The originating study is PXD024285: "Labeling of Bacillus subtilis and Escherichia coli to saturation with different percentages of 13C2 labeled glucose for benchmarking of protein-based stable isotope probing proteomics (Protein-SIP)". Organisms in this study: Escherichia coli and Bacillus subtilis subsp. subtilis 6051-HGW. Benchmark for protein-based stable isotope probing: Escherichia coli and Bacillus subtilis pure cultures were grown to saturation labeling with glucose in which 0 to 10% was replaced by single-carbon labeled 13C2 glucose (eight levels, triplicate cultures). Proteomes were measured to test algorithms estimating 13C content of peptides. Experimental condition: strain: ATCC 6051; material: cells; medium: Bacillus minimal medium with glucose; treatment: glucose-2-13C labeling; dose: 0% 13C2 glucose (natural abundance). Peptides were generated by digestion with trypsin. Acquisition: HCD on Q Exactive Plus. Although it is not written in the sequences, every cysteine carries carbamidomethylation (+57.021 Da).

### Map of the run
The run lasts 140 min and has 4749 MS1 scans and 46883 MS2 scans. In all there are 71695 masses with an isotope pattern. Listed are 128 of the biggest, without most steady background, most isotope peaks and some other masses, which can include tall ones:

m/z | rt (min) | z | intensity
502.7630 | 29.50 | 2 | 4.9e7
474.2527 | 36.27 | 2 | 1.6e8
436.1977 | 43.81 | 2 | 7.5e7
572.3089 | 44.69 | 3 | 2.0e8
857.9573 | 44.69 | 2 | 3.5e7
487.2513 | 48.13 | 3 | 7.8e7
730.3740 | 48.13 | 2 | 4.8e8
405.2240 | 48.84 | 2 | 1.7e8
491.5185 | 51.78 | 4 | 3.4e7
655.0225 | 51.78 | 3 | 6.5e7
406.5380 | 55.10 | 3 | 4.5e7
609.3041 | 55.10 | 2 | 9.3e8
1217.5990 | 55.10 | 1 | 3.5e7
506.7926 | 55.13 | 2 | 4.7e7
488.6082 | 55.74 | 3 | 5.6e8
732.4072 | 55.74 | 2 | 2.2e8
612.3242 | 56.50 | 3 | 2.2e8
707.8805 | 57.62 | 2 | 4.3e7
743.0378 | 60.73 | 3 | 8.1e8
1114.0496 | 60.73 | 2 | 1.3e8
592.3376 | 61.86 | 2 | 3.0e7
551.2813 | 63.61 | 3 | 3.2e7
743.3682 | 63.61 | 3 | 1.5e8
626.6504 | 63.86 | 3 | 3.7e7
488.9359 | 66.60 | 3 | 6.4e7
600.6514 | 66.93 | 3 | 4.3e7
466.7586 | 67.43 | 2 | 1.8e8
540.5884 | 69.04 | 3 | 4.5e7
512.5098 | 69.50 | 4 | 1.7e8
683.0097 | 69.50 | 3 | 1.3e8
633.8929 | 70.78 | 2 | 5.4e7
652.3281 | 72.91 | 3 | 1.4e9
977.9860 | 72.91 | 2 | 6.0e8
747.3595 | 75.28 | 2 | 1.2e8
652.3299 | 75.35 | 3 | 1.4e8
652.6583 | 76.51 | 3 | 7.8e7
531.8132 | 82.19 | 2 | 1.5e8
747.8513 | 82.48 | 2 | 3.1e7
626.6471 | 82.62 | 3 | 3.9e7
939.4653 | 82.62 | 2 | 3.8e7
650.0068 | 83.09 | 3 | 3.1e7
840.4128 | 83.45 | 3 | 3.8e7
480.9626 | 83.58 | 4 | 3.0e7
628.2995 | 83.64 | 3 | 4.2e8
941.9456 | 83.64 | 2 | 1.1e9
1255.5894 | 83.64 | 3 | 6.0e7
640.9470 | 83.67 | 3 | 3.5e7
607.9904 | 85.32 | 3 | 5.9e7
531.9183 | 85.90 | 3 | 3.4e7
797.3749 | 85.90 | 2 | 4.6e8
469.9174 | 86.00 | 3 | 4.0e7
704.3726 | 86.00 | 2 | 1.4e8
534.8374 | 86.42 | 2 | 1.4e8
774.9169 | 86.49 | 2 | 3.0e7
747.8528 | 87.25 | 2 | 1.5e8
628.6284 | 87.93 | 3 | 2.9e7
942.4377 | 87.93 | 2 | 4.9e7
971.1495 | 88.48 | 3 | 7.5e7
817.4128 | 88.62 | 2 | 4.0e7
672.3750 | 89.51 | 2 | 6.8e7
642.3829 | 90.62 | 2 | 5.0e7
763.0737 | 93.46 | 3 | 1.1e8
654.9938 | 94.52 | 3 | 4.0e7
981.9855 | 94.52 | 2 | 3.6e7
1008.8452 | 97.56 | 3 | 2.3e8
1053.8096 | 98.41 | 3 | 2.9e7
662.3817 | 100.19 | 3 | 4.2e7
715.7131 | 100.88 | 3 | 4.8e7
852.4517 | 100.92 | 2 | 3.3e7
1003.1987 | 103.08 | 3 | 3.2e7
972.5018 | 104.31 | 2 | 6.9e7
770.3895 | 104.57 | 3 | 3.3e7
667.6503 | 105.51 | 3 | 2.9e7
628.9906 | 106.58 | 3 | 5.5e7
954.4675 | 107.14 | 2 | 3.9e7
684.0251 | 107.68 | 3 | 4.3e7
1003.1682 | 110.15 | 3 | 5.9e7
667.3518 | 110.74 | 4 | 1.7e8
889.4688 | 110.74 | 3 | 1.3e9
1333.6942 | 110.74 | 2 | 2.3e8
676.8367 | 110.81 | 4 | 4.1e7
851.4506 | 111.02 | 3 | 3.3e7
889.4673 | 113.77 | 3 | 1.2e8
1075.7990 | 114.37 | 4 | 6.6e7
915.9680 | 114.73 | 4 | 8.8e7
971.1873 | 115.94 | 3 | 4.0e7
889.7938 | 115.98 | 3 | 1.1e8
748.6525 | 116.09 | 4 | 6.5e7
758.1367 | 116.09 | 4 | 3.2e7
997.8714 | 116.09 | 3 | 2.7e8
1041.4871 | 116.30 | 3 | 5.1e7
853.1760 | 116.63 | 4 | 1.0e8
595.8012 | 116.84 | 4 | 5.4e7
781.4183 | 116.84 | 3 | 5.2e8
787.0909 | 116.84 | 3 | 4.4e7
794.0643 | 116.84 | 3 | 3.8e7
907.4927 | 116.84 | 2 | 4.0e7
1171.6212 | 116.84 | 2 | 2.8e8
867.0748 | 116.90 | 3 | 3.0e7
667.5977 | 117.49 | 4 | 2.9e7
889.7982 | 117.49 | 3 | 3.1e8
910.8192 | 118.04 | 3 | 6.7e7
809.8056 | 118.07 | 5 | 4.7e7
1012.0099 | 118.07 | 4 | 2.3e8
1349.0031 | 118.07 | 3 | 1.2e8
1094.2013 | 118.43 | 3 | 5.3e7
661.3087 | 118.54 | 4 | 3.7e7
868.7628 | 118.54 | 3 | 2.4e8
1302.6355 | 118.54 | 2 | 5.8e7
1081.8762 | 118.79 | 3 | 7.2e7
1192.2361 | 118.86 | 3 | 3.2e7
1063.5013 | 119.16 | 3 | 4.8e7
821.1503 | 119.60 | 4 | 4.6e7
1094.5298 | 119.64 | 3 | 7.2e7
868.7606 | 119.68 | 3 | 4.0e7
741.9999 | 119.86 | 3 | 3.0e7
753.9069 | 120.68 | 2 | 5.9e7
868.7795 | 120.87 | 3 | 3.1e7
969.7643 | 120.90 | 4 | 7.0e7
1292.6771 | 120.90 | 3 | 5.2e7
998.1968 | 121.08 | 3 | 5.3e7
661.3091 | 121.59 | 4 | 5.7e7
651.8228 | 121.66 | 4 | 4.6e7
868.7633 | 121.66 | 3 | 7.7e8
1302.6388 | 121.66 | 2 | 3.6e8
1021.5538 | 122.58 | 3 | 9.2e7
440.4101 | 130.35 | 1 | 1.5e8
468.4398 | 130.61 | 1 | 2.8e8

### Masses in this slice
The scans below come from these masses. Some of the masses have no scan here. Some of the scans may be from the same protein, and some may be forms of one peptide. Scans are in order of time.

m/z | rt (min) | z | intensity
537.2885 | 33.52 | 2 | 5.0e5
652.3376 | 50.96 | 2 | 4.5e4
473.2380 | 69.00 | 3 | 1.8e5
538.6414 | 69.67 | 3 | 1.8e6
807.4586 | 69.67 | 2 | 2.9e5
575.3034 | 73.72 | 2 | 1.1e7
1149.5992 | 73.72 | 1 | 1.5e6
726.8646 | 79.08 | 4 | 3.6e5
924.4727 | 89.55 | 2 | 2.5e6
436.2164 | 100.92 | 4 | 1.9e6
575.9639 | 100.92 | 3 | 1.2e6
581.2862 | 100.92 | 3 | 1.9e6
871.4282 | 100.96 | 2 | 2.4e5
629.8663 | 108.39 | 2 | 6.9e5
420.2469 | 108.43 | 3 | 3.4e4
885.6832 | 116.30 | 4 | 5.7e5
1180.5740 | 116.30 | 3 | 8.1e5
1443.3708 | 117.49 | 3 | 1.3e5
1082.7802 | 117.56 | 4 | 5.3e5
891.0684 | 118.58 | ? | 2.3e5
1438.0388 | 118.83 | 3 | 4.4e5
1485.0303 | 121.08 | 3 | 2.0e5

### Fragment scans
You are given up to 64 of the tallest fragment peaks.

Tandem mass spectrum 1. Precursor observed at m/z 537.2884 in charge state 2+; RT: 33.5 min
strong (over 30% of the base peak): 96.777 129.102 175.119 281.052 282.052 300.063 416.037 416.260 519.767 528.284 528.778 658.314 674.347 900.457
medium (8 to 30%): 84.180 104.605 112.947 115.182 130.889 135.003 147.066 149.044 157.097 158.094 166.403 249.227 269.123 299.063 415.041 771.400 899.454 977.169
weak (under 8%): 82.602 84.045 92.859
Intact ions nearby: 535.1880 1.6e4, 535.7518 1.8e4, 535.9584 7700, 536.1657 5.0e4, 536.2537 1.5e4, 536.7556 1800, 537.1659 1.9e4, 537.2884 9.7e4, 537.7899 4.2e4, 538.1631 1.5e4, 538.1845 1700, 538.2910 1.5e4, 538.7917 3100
Likeliest peptide: GVSREEIQR (more likely than not)
Protein: Elongation factor Tu (tuf, P33166), if the peptide is right
Labelled peaks: 84.045: imm E-H2O, 129.102: a_2, 157.097: b_2, 158.094: y_1-NH3, 175.119: y_1, 416.260: y_3, 528.284: p-H2O++, 528.778: p-NH3++, 658.314: b_6, 674.347: y_5, 771.400: b_7, 899.454: b_8, 900.457: y_7-NH3

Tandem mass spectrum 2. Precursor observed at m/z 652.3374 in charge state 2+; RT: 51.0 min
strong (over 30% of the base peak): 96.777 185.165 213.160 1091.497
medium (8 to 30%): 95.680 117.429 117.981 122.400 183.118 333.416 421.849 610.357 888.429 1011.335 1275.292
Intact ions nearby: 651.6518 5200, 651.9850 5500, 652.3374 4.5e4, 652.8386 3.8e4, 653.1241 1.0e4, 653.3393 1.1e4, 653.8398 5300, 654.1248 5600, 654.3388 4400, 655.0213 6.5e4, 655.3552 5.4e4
Likeliest peptide: LVEEYFHPAAK (about even)
Protein: ATP-dependent protease PrkA (prkA, P39134), if the peptide is right
Labelled peaks: 185.165: a_2, 213.160: b_2, 1091.497: y_9

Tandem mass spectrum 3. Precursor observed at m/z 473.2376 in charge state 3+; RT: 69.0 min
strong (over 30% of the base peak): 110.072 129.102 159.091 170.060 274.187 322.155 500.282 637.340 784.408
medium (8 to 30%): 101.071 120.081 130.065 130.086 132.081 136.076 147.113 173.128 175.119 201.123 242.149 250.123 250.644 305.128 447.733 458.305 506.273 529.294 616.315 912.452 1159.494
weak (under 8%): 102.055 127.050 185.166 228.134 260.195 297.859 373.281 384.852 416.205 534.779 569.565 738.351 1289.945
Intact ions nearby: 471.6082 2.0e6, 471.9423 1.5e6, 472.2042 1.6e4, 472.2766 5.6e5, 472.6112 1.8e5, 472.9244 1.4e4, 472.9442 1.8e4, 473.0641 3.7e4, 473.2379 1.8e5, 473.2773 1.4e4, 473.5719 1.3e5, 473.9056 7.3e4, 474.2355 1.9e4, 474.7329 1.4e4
Likeliest peptide: WYGVQFHPEVR (almost certain)
Protein: GMP synthase [glutamine-hydrolyzing] (guaA, P29727)
Labelled peaks: 101.071: imm Q, 102.055: imm E, 110.072: imm H, 120.081: imm F, 136.076: imm Y, 159.091: imm W, 175.119: y_1, 228.134: int(VQ), 250.644: y_4++, 274.187: y_2, 322.155: a_2, 447.733: y_7-H2O++, 500.282: y_4, 506.273: y_8++, 534.779: y_9++, 616.315: y_10++, 637.340: y_5, 784.408: y_6, 912.452: y_7

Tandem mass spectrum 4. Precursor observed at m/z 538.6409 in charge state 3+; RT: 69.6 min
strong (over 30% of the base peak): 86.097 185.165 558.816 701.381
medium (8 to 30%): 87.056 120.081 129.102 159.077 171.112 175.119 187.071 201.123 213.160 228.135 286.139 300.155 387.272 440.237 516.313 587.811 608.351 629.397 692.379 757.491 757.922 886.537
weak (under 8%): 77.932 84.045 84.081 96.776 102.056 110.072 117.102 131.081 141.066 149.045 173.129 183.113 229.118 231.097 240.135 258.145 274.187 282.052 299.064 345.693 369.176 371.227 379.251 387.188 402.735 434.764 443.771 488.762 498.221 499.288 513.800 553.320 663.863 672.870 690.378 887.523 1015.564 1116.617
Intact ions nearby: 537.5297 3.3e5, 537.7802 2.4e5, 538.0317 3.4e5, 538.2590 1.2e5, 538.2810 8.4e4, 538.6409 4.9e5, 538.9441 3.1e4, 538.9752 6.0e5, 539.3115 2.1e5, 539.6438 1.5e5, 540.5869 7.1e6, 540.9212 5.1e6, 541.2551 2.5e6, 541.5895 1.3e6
Likeliest peptide: VLGEVTEEKLEIVR (almost certain)
Protein: GMP synthase [glutamine-hydrolyzing] (guaA, P29727)
Labelled peaks: 84.045: imm E-H2O, 84.081: imm K-NH3, 86.097: imm L/I, 102.056: imm E, 159.077: int(GE-CO), 171.112: int(LG), 173.129: int(VT-CO), 175.119: y_1, 183.113: int(VT-H2O), 185.165: a_2, 187.071: int(GE), 201.123: int(VT), 213.160: b_2, 229.118: int(EV), 231.097: int(TE), 240.135: int(EK-H2O), 258.145: int(EK), 274.187: y_2, 286.139: int(GEV), 300.155: int(LGE), 369.176: int(EEK-H2O), 371.227: int(EKL), 379.251: y_6++, 387.188: int(EEK), 387.272: y_3, 434.764: y_7-H2O++, 443.771: y_7++, 499.288: y_4-NH3, 516.313: y_4, 558.816: y_9++, 608.351: y_10++, 629.397: y_5, 663.863: y_11-H2O++, 672.870: y_11++, 692.379: y_12-H2O++, 701.381: y_12++, 757.491: y_6, 757.922: y_13++, 886.537: y_7, 1116.617: y_9

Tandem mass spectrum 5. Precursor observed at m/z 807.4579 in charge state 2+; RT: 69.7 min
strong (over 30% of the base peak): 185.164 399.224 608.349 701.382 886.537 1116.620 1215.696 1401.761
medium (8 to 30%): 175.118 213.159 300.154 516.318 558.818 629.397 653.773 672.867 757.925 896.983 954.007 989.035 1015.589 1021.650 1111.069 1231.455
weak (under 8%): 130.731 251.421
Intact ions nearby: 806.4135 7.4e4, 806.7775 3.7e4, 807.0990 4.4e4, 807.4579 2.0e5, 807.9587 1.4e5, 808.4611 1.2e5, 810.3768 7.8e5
The same neutral mass as scan 4, at another charge and at about the same time. Shared peaks include that scan's y_5, y_7, y_9, y_9++, y_10++, y_11++, y_12++ and y_13++.
Likeliest peptide: VLGEVTEEKLEIVR (almost certain)
Protein: GMP synthase [glutamine-hydrolyzing] (guaA, P29727)
Labelled peaks: 175.118: y_1, 185.164: a_2, 213.159: b_2, 300.154: int(LGE), 399.224: b_4, 516.318: y_4, 558.818: y_9++, 608.349: y_10++, 629.397: y_5, 672.867: y_11++, 701.382: y_12++, 757.925: y_13++, 886.537: y_7, 1015.589: y_8, 1116.620: y_9, 1215.696: y_10, 1401.761: y_12

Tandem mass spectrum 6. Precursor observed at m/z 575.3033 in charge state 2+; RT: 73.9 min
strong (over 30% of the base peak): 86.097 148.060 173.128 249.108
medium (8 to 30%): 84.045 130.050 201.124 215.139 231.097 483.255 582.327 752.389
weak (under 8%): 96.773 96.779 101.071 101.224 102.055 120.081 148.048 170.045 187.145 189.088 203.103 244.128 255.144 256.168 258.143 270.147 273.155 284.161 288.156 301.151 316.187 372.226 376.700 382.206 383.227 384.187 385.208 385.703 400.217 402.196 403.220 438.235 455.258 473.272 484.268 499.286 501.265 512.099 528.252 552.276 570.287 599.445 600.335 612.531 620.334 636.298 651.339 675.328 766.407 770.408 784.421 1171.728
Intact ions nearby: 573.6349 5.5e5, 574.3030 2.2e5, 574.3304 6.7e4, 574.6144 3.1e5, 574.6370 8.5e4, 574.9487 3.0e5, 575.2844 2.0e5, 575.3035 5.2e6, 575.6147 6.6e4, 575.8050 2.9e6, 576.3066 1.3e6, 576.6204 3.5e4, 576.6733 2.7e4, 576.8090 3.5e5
Likeliest peptide: TVGSGVVSTITE (almost certain)
Protein: Elongation factor Tu (tuf, P33166)
Labelled peaks: 84.045: imm E-H2O, 86.097: imm L/I, 102.055: imm E, 130.050: y_1-H2O, 148.060: y_1, 173.128: a_2, 187.145: int(TI-CO), 189.088: int(ST), 201.124: b_2, 215.139: int(TI), 231.097: y_2-H2O, 244.128: int(VGS), 249.108: y_2, 258.143: b_3, 270.147: int(VST-H2O), 288.156: int(VST), 301.151: int(VGSG), 316.187: int(TIT), 384.187: b_5-H2O, 402.196: b_5, 403.220: int(STIT), 473.272: a_6, 483.255: b_6-H2O, 501.265: b_6, 582.327: b_7-H2O, 600.335: b_7, 770.408: b_9-H2O

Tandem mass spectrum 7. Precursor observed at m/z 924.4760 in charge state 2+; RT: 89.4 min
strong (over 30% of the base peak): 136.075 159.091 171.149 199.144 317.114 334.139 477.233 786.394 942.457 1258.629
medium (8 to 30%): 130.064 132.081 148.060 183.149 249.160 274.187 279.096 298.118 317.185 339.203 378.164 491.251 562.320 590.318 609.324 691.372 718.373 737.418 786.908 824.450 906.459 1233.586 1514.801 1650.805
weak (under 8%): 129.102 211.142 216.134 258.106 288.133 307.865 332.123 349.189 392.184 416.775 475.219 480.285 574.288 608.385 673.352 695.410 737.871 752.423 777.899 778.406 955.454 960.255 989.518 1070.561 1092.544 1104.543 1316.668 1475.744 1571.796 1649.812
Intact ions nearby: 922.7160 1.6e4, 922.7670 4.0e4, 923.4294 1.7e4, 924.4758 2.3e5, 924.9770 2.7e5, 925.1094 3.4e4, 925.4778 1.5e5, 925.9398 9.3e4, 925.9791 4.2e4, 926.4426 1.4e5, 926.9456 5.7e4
Likeliest peptide: VVYDITSKPPATIEWE (almost certain)
Protein: GMP synthase [glutamine-hydrolyzing] (guaA, P29727)
Labelled peaks: 136.075: imm Y, 148.060: y_1, 159.091: imm W, 171.149: a_2, 199.144: b_2, 216.134: int(SK), 279.096: int(YD), 334.139: y_2, 378.164: int(VYD), 392.184: int(YDI), 477.233: b_4, 480.285: int(PPATI), 491.251: int(VYDI), 562.320: a_5, 590.318: b_5, 609.324: int(PPATIE), 673.352: b_6-H2O, 691.372: b_6, 778.406: b_7, 942.457: y_8, 1070.561: y_9, 1258.629: y_11, 1514.801: b_14, 1649.812: y_14, 1650.805: y_14 isotope

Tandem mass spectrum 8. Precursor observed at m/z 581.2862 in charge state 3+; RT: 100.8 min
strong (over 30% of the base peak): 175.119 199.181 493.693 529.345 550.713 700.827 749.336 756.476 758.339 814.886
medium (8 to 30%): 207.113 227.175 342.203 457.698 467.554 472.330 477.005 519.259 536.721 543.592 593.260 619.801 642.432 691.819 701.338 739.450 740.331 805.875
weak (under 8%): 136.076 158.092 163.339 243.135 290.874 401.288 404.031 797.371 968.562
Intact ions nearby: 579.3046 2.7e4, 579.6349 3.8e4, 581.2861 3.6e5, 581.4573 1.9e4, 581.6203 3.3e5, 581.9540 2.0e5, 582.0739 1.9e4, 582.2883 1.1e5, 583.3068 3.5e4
Likeliest peptide: LLDYAEAGDNIGALLR plus a calcium ion in place of two protons (+37.947 Da), site not determined (highly likely)
Protein: Elongation factor Tu (tuf, P33166)
Labelled peaks: 136.076: imm Y, 158.092: y_1-NH3, 175.119: y_1, 199.181: a_2, 227.175: b_2, 342.203: b_3, 401.288: y_3, 467.554: y_13+++, 472.330: y_4, 519.259: y_10++, 529.345: y_5, 543.592: y_15+++, 642.432: y_6, 691.819: y_13-H2O++, 700.827: y_13++, 739.450: y_7-NH3, 749.336: y_14-H2O++, 756.476: y_7, 758.339: y_14++, 805.875: y_15-H2O++, 814.886: y_15++

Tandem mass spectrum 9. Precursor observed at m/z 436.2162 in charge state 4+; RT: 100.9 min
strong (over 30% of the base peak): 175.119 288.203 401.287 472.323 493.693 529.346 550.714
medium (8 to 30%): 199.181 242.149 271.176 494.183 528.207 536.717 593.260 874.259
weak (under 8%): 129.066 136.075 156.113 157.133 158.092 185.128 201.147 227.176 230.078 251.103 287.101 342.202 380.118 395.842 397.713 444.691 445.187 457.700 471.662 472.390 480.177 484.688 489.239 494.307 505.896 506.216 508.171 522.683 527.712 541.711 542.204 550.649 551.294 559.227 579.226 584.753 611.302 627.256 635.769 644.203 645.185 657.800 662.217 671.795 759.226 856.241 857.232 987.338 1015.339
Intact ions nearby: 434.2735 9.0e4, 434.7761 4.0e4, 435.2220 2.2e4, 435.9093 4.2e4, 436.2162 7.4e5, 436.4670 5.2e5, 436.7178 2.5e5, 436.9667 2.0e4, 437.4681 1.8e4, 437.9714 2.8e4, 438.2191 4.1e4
Likeliest peptide: LLDYAEAGDNIGALLR with a calcium ion in place of two protons (+37.947 Da); the site is not settled (about even)
Protein: Elongation factor Tu (tuf, P33166), if the peptide is right
Labelled peaks: 129.066: int(AG), 136.075: imm Y, 157.133: int(AL-CO), 158.092: y_1-NH3, 175.119: y_1, 185.128: int(AL), 199.181: a_2, 201.147: y_3++, 227.176: b_2, 242.149: int(IGA), 271.176: y_2-NH3, 288.203: y_2, 342.202: b_3, 401.287: y_3, 472.323: y_4, 529.346: y_5

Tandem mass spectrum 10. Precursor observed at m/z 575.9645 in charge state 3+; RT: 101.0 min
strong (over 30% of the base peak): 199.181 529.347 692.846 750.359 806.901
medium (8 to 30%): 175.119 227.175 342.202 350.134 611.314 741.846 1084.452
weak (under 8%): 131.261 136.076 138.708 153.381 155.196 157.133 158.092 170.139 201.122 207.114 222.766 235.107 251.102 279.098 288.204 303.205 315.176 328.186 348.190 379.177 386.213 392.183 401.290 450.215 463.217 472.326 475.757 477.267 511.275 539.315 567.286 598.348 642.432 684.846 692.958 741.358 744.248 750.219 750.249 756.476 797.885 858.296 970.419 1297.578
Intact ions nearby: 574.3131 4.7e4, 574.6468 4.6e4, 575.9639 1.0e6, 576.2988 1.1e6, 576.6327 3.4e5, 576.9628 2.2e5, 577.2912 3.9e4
Against scan 8, this peptide measures about 15.97 Da lighter. The peaks in common include scan 8's b_2, b_3, y_1, y_3, y_4, y_5, y_6 and y_7. Moved by the same mass, divided by the ion's charge: that scan's y_10++ to 511.275, y_13++ to 692.846, y_14++ to 750.359, y_15++ to 806.901.
Likeliest peptide: LLDYAEAGDNIGALLR plus a sodium ion in place of a proton (+21.982 Da), site not determined (highly likely)
Protein: Elongation factor Tu (tuf, P33166)
Labelled peaks: 136.076: imm Y, 158.092: y_1-NH3, 175.119: y_1, 199.181: a_2, 207.114: int(YA-CO), 227.175: b_2, 235.107: int(YA), 251.102: int(DY-CO), 279.098: int(DY), 288.204: y_2, 342.202: b_3, 350.134: int(DYA), 392.183: int(LDY), 401.290: y_3, 463.217: int(LDYA), 472.326: y_4, 475.757: y_9++, 511.275: y_10++, 529.347: y_5, 567.286: y_11-NH3++, 611.314: y_12++, 642.432: y_6, 692.846: y_13++, 741.358: y_14-H2O++, 741.846: y_14-NH3++, 750.359: y_14++, 756.476: y_7, 806.901: y_15++, 970.419: b_9, 1084.452: b_10

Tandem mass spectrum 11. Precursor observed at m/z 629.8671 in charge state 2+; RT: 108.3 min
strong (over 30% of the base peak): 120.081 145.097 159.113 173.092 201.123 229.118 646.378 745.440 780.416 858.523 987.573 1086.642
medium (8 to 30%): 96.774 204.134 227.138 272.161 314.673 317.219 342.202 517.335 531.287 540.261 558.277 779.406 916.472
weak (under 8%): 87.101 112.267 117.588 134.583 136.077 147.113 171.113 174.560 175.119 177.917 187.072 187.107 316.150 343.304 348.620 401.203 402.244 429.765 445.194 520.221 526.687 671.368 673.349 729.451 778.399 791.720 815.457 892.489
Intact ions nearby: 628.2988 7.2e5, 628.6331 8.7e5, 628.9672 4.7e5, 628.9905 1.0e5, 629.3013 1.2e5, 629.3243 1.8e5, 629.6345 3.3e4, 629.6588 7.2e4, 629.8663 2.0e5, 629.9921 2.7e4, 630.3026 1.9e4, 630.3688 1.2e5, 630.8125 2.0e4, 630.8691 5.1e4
Likeliest peptide: TAVELVESLLGK (almost certain)
Protein: Arginase (rocF, P39138)
Labelled peaks: 145.097: a_2, 147.113: y_1, 171.113: int(AV), 173.092: b_2, 187.107: y_2-NH3, 201.123: int(SL), 204.134: y_2, 229.118: int(VE), 272.161: b_3, 316.150: int(VES), 317.219: y_3, 342.202: int(VEL), 401.203: b_4, 429.765: y_8++, 517.335: y_5, 646.378: y_6, 745.440: y_7, 858.523: y_8, 987.573: y_9, 1086.642: y_10

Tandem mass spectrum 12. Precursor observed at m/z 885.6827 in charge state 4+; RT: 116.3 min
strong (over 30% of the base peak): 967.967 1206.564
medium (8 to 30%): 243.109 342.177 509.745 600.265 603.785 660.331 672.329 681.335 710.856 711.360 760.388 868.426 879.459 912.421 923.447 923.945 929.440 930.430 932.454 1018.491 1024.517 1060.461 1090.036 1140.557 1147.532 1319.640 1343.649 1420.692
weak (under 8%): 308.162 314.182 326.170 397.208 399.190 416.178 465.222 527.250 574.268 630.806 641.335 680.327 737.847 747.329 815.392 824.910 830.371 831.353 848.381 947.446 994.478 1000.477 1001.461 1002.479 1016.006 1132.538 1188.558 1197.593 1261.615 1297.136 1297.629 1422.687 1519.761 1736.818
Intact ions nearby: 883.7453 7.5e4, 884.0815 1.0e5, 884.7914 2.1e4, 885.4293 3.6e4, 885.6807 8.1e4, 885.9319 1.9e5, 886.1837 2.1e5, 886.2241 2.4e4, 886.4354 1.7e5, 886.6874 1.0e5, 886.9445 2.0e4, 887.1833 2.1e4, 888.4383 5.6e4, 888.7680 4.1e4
Likeliest peptide: NAGVEEFTVAELTMLAQSEVTLPDDAKEQFEK (almost certain)
Protein: Probable transcriptional regulatory protein YeeI (yeeI, O31509)
Labelled peaks: 243.109: b_3, 314.182: a_4, 326.170: int(LPD), 342.177: b_4, 416.178: int(AQSE), 527.250: int(PDDAK), 600.265: b_6, 603.785: y_10++, 660.331: y_11++, 680.327: y_5, 710.856: y_12++, 711.360: y_12++ isotope, 747.329: b_7, 760.388: y_13++, 824.910: y_14++, 830.371: b_8-H2O, 831.353: b_8-NH3, 848.381: b_8, 868.426: y_15++, 879.459: y_7, 923.447: y_16-H2O++, 923.945: y_16-NH3++, 929.440: b_9-H2O, 930.430: b_9-NH3, 932.454: y_16++, 947.446: b_9, 967.967: y_17++, 994.478: y_8, 1000.477: b_10-H2O, 1001.461: b_10-NH3, 1016.006: y_18-NH3++, 1018.491: b_10, 1024.517: y_18++, 1090.036: y_19++, 1140.557: y_20++, 1147.532: b_11, 1188.558: y_10-H2O, 1206.564: y_10, 1261.615: y_22++, 1297.136: y_23++, 1297.629: y_23++ isotope, 1319.640: y_11, 1343.649: b_13-H2O, 1420.692: y_12, 1519.761: y_13

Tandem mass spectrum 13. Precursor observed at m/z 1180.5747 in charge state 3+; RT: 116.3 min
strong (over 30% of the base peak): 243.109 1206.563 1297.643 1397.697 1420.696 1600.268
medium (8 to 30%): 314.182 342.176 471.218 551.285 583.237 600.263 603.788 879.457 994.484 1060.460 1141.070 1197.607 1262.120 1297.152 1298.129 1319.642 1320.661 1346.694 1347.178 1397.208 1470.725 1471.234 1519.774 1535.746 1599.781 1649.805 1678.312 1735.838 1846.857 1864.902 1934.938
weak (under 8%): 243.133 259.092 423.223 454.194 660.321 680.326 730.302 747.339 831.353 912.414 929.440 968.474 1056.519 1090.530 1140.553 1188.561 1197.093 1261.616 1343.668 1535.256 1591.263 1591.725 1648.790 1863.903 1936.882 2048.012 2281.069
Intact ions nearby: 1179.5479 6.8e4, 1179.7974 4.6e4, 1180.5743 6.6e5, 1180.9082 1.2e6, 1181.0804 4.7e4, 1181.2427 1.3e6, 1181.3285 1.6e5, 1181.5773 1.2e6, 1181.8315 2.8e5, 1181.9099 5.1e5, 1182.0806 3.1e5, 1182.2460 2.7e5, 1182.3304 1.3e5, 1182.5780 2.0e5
Same neutral mass as scan 12, at another charge and at about the same time. The peaks in common include scan 12's y_10++, y_11, y_11++, y_12, y_13, y_20++, y_22++ and y_23++.
Likeliest peptide: NAGVEEFTVAELTMLAQSEVTLPDDAKEQFEK (almost certain)
Protein: Probable transcriptional regulatory protein YeeI (yeeI, O31509)
Labelled peaks: 243.109: b_3, 243.133: int(EL), 259.092: int(EE), 314.182: a_4, 342.176: b_4, 423.223: y_3, 454.194: b_5-NH3, 471.218: b_5, 551.285: y_4, 583.237: b_6-NH3, 600.263: b_6, 603.788: y_10++, 660.321: y_11++, 680.326: y_5, 730.302: b_7-NH3, 747.339: b_7, 831.353: b_8-NH3, 879.457: y_7, 929.440: b_9-H2O, 994.484: y_8, 1140.553: y_20++, 1188.561: y_10-H2O, 1197.093: y_21++, 1206.563: y_10, 1261.616: y_22++, 1262.120: y_22++ isotope, 1297.152: y_23++, 1297.643: y_23++ isotope, 1319.642: y_11, 1343.668: b_13-H2O, 1346.694: y_24++, 1397.208: y_25++, 1420.696: y_12, 1470.725: y_26++, 1471.234: y_26++ isotope, 1519.774: y_13, 1535.256: y_27++, 1591.263: y_28-NH3++, 1599.781: y_28++, 1648.790: y_14, 1735.838: y_15, 1846.857: y_16-NH3, 1863.903: y_16, 1864.902: y_16 isotope, 1934.938: y_17, 2048.012: y_18

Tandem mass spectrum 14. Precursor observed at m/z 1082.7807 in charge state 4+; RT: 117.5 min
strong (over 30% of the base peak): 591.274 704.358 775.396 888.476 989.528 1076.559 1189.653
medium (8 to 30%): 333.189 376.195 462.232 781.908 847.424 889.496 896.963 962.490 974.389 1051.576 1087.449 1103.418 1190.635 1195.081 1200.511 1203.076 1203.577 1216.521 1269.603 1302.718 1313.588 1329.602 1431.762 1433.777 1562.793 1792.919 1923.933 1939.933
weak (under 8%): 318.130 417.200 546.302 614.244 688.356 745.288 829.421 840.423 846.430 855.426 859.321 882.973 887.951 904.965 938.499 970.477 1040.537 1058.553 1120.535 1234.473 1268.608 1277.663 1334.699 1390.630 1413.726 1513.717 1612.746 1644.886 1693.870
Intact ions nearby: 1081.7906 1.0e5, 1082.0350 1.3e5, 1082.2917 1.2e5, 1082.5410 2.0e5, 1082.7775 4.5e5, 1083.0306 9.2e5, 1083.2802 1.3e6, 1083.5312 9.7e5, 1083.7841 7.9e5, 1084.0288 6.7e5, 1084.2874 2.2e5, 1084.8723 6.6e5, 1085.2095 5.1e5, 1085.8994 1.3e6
Likeliest peptide: TTDVTGIIHLPEGVEMVM(ox)PGDNTEMNVELISTIAIEEGTR (more likely than not) or TTDVTGIIHLPEGVEMVMPGDNTEM(ox)NVELISTIAIEEGTR (less likely)
Protein: Elongation factor Tu (tuf, P33166)
Labelled peaks (best match): 318.130: b_3, 333.189: y_3, 417.200: b_4, 462.232: y_4, 591.274: y_5, 614.244: int(PGDNTE), 688.356: b_7, 704.358: y_6, 775.396: y_7, 781.908: b_15++, 847.424: b_16++, 887.951: b_17-H2O++, 888.476: y_8, 896.963: b_17++, 938.499: b_9, 970.477: b_18++, 989.528: y_9, 1051.576: b_10, 1058.553: y_10-H2O, 1076.559: y_10, 1189.653: y_11, 1195.081: y_22++, 1203.577: b_23-H2O++, 1268.608: y_23++, 1277.663: b_12, 1302.718: y_12, 1334.699: b_13, 1390.630: b_26-H2O++, 1431.762: y_13, 1433.777: b_14, 1513.717: b_28++, 1562.793: b_15, 1644.886: y_15, 1693.870: b_16, 1792.919: b_17, 1939.933: b_18

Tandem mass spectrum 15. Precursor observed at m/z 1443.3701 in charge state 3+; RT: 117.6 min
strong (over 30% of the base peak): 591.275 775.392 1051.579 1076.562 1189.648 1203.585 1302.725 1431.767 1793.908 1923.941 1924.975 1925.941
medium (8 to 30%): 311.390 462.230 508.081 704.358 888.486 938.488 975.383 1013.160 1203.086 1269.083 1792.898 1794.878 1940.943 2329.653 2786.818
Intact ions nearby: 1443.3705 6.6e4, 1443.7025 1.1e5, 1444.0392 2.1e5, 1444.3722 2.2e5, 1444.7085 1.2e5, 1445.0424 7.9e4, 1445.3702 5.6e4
Likeliest peptide: TTDVTGIIHLPEGVEMVMPGDNTEM(ox)NVELISTIAIEEGTR (highly likely)
Protein: Elongation factor Tu (tuf, P33166)
Labelled peaks: 462.230: y_4, 591.275: y_5, 704.358: y_6, 775.392: y_7, 888.486: y_8, 938.488: b_9, 1051.579: b_10, 1076.562: y_10, 1189.648: y_11, 1203.086: y_22++, 1269.083: b_24++, 1302.725: y_12, 1431.767: y_13, 1792.898: b_17, 1923.941: b_18

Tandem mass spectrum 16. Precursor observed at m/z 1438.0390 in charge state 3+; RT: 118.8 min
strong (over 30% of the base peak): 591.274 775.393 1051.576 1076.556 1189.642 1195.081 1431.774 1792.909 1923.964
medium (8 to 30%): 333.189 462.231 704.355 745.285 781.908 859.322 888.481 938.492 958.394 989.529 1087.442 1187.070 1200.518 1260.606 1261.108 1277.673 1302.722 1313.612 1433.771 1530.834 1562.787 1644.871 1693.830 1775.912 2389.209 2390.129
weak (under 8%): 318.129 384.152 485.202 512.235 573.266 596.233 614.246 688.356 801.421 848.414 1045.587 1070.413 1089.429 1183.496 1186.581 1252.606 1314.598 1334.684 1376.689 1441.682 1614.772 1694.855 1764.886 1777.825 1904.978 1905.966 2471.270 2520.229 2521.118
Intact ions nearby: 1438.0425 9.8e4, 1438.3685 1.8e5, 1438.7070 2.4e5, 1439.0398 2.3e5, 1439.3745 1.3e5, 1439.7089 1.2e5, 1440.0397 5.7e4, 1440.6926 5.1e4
Relative to scan 15, the neutral mass is about 15.99 Da lighter. Recurring here: scan 15's y_5, y_6, y_7, y_8, y_10, y_11, y_12 and y_13. Moved by the same mass, divided by the ion's charge: scan 15's y_22++ to 1195.081.
Likeliest peptide: TTDVTGIIHLPEGVEMVMPGDNTEMNVELISTIAIEEGTR (almost certain)
Protein: Elongation factor Tu (tuf, P33166)
Labelled peaks: 318.129: b_3, 333.189: y_3, 384.152: int(PGDN), 462.231: y_4, 485.202: int(PGDNT), 512.235: int(PEGVE), 573.266: y_5-H2O, 591.274: y_5, 614.246: int(PGDNTE), 688.356: b_7, 704.355: y_6, 775.393: y_7, 781.908: b_15++, 801.421: b_8, 888.481: y_8, 938.492: b_9, 989.529: y_9, 1051.576: b_10, 1076.556: y_10, 1186.581: y_22-NH3++, 1189.642: y_11, 1195.081: y_22++, 1260.606: y_23++, 1261.108: y_23++ isotope, 1277.673: b_12, 1302.722: y_12, 1334.684: b_13, 1431.774: y_13, 1433.771: b_14, 1530.834: y_14, 1562.787: b_15, 1644.871: y_15, 1693.830: b_16, 1775.912: y_16, 1792.909: b_17, 1904.978: y_17, 1905.966: b_18-H2O, 1923.964: b_18, 2390.129: b_23-H2O, 2520.229: y_23

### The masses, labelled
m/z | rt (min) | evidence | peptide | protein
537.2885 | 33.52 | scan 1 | GVSREEIQR (uncertain) | tuf, if the peptide is right
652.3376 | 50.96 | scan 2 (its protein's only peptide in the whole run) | LVEEYFHPAAK (uncertain) | prkA, if the peptide is right (rests on one peptide)
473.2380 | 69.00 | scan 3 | WYGVQFHPEVR | guaA
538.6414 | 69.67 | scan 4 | VLGEVTEEKLEIVR | guaA
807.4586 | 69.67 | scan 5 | VLGEVTEEKLEIVR | guaA
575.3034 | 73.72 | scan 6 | TVGSGVVSTITE | tuf
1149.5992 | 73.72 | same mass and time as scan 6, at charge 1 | TVGSGVVSTITE | tuf
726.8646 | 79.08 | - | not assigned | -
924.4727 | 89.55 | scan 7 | VVYDITSKPPATIEWE | guaA
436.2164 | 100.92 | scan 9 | LLDYAEAGDNIGALLR and a calcium ion in place of two protons (+37.947 Da), position not fixed by the fragments (only a guess) | tuf, if the peptide is right
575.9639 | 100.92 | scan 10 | LLDYAEAGDNIGALLR with a sodium ion in place of a proton (+21.982 Da); the site is not settled | tuf
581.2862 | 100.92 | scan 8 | LLDYAEAGDNIGALLR plus a calcium ion in place of two protons (+37.947 Da), site not determined | tuf
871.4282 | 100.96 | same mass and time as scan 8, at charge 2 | LLDYAEAGDNIGALLR with a calcium ion in place of two protons (+37.947 Da) (unlocalised) | tuf
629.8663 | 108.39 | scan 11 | TAVELVESLLGK | rocF
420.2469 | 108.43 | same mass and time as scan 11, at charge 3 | TAVELVESLLGK | rocF
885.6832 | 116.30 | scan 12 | NAGVEEFTVAELTMLAQSEVTLPDDAKEQFEK | yeeI
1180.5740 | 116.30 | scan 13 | NAGVEEFTVAELTMLAQSEVTLPDDAKEQFEK | yeeI
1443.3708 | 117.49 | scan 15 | TTDVTGIIHLPEGVEMVMPGDNTEM(ox)NVELISTIAIEEGTR | tuf
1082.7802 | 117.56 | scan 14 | TTDVTGIIHLPEGVEMVM(ox)PGDNTEMNVELISTIAIEEGTR (site uncertain) | tuf
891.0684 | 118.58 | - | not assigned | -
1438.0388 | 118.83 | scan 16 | TTDVTGIIHLPEGVEMVMPGDNTEMNVELISTIAIEEGTR | tuf
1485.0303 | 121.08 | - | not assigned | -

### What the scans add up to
- Scans 3, 4, 5 and 7: 3 peptides of GMP synthase [glutamine-hydrolyzing] (guaA, P29727). These scans cover residues 166-176, 400-413 and 498-513 of its 513 residues.
- Scans 6, 8, 10, 14, 15 and 16: 3 peptides of Elongation factor Tu (tuf, P33166). These scans cover residues 267-282, 337-376 and 385-396 of its 396 residues. Scans 1 and 9 may belong here too.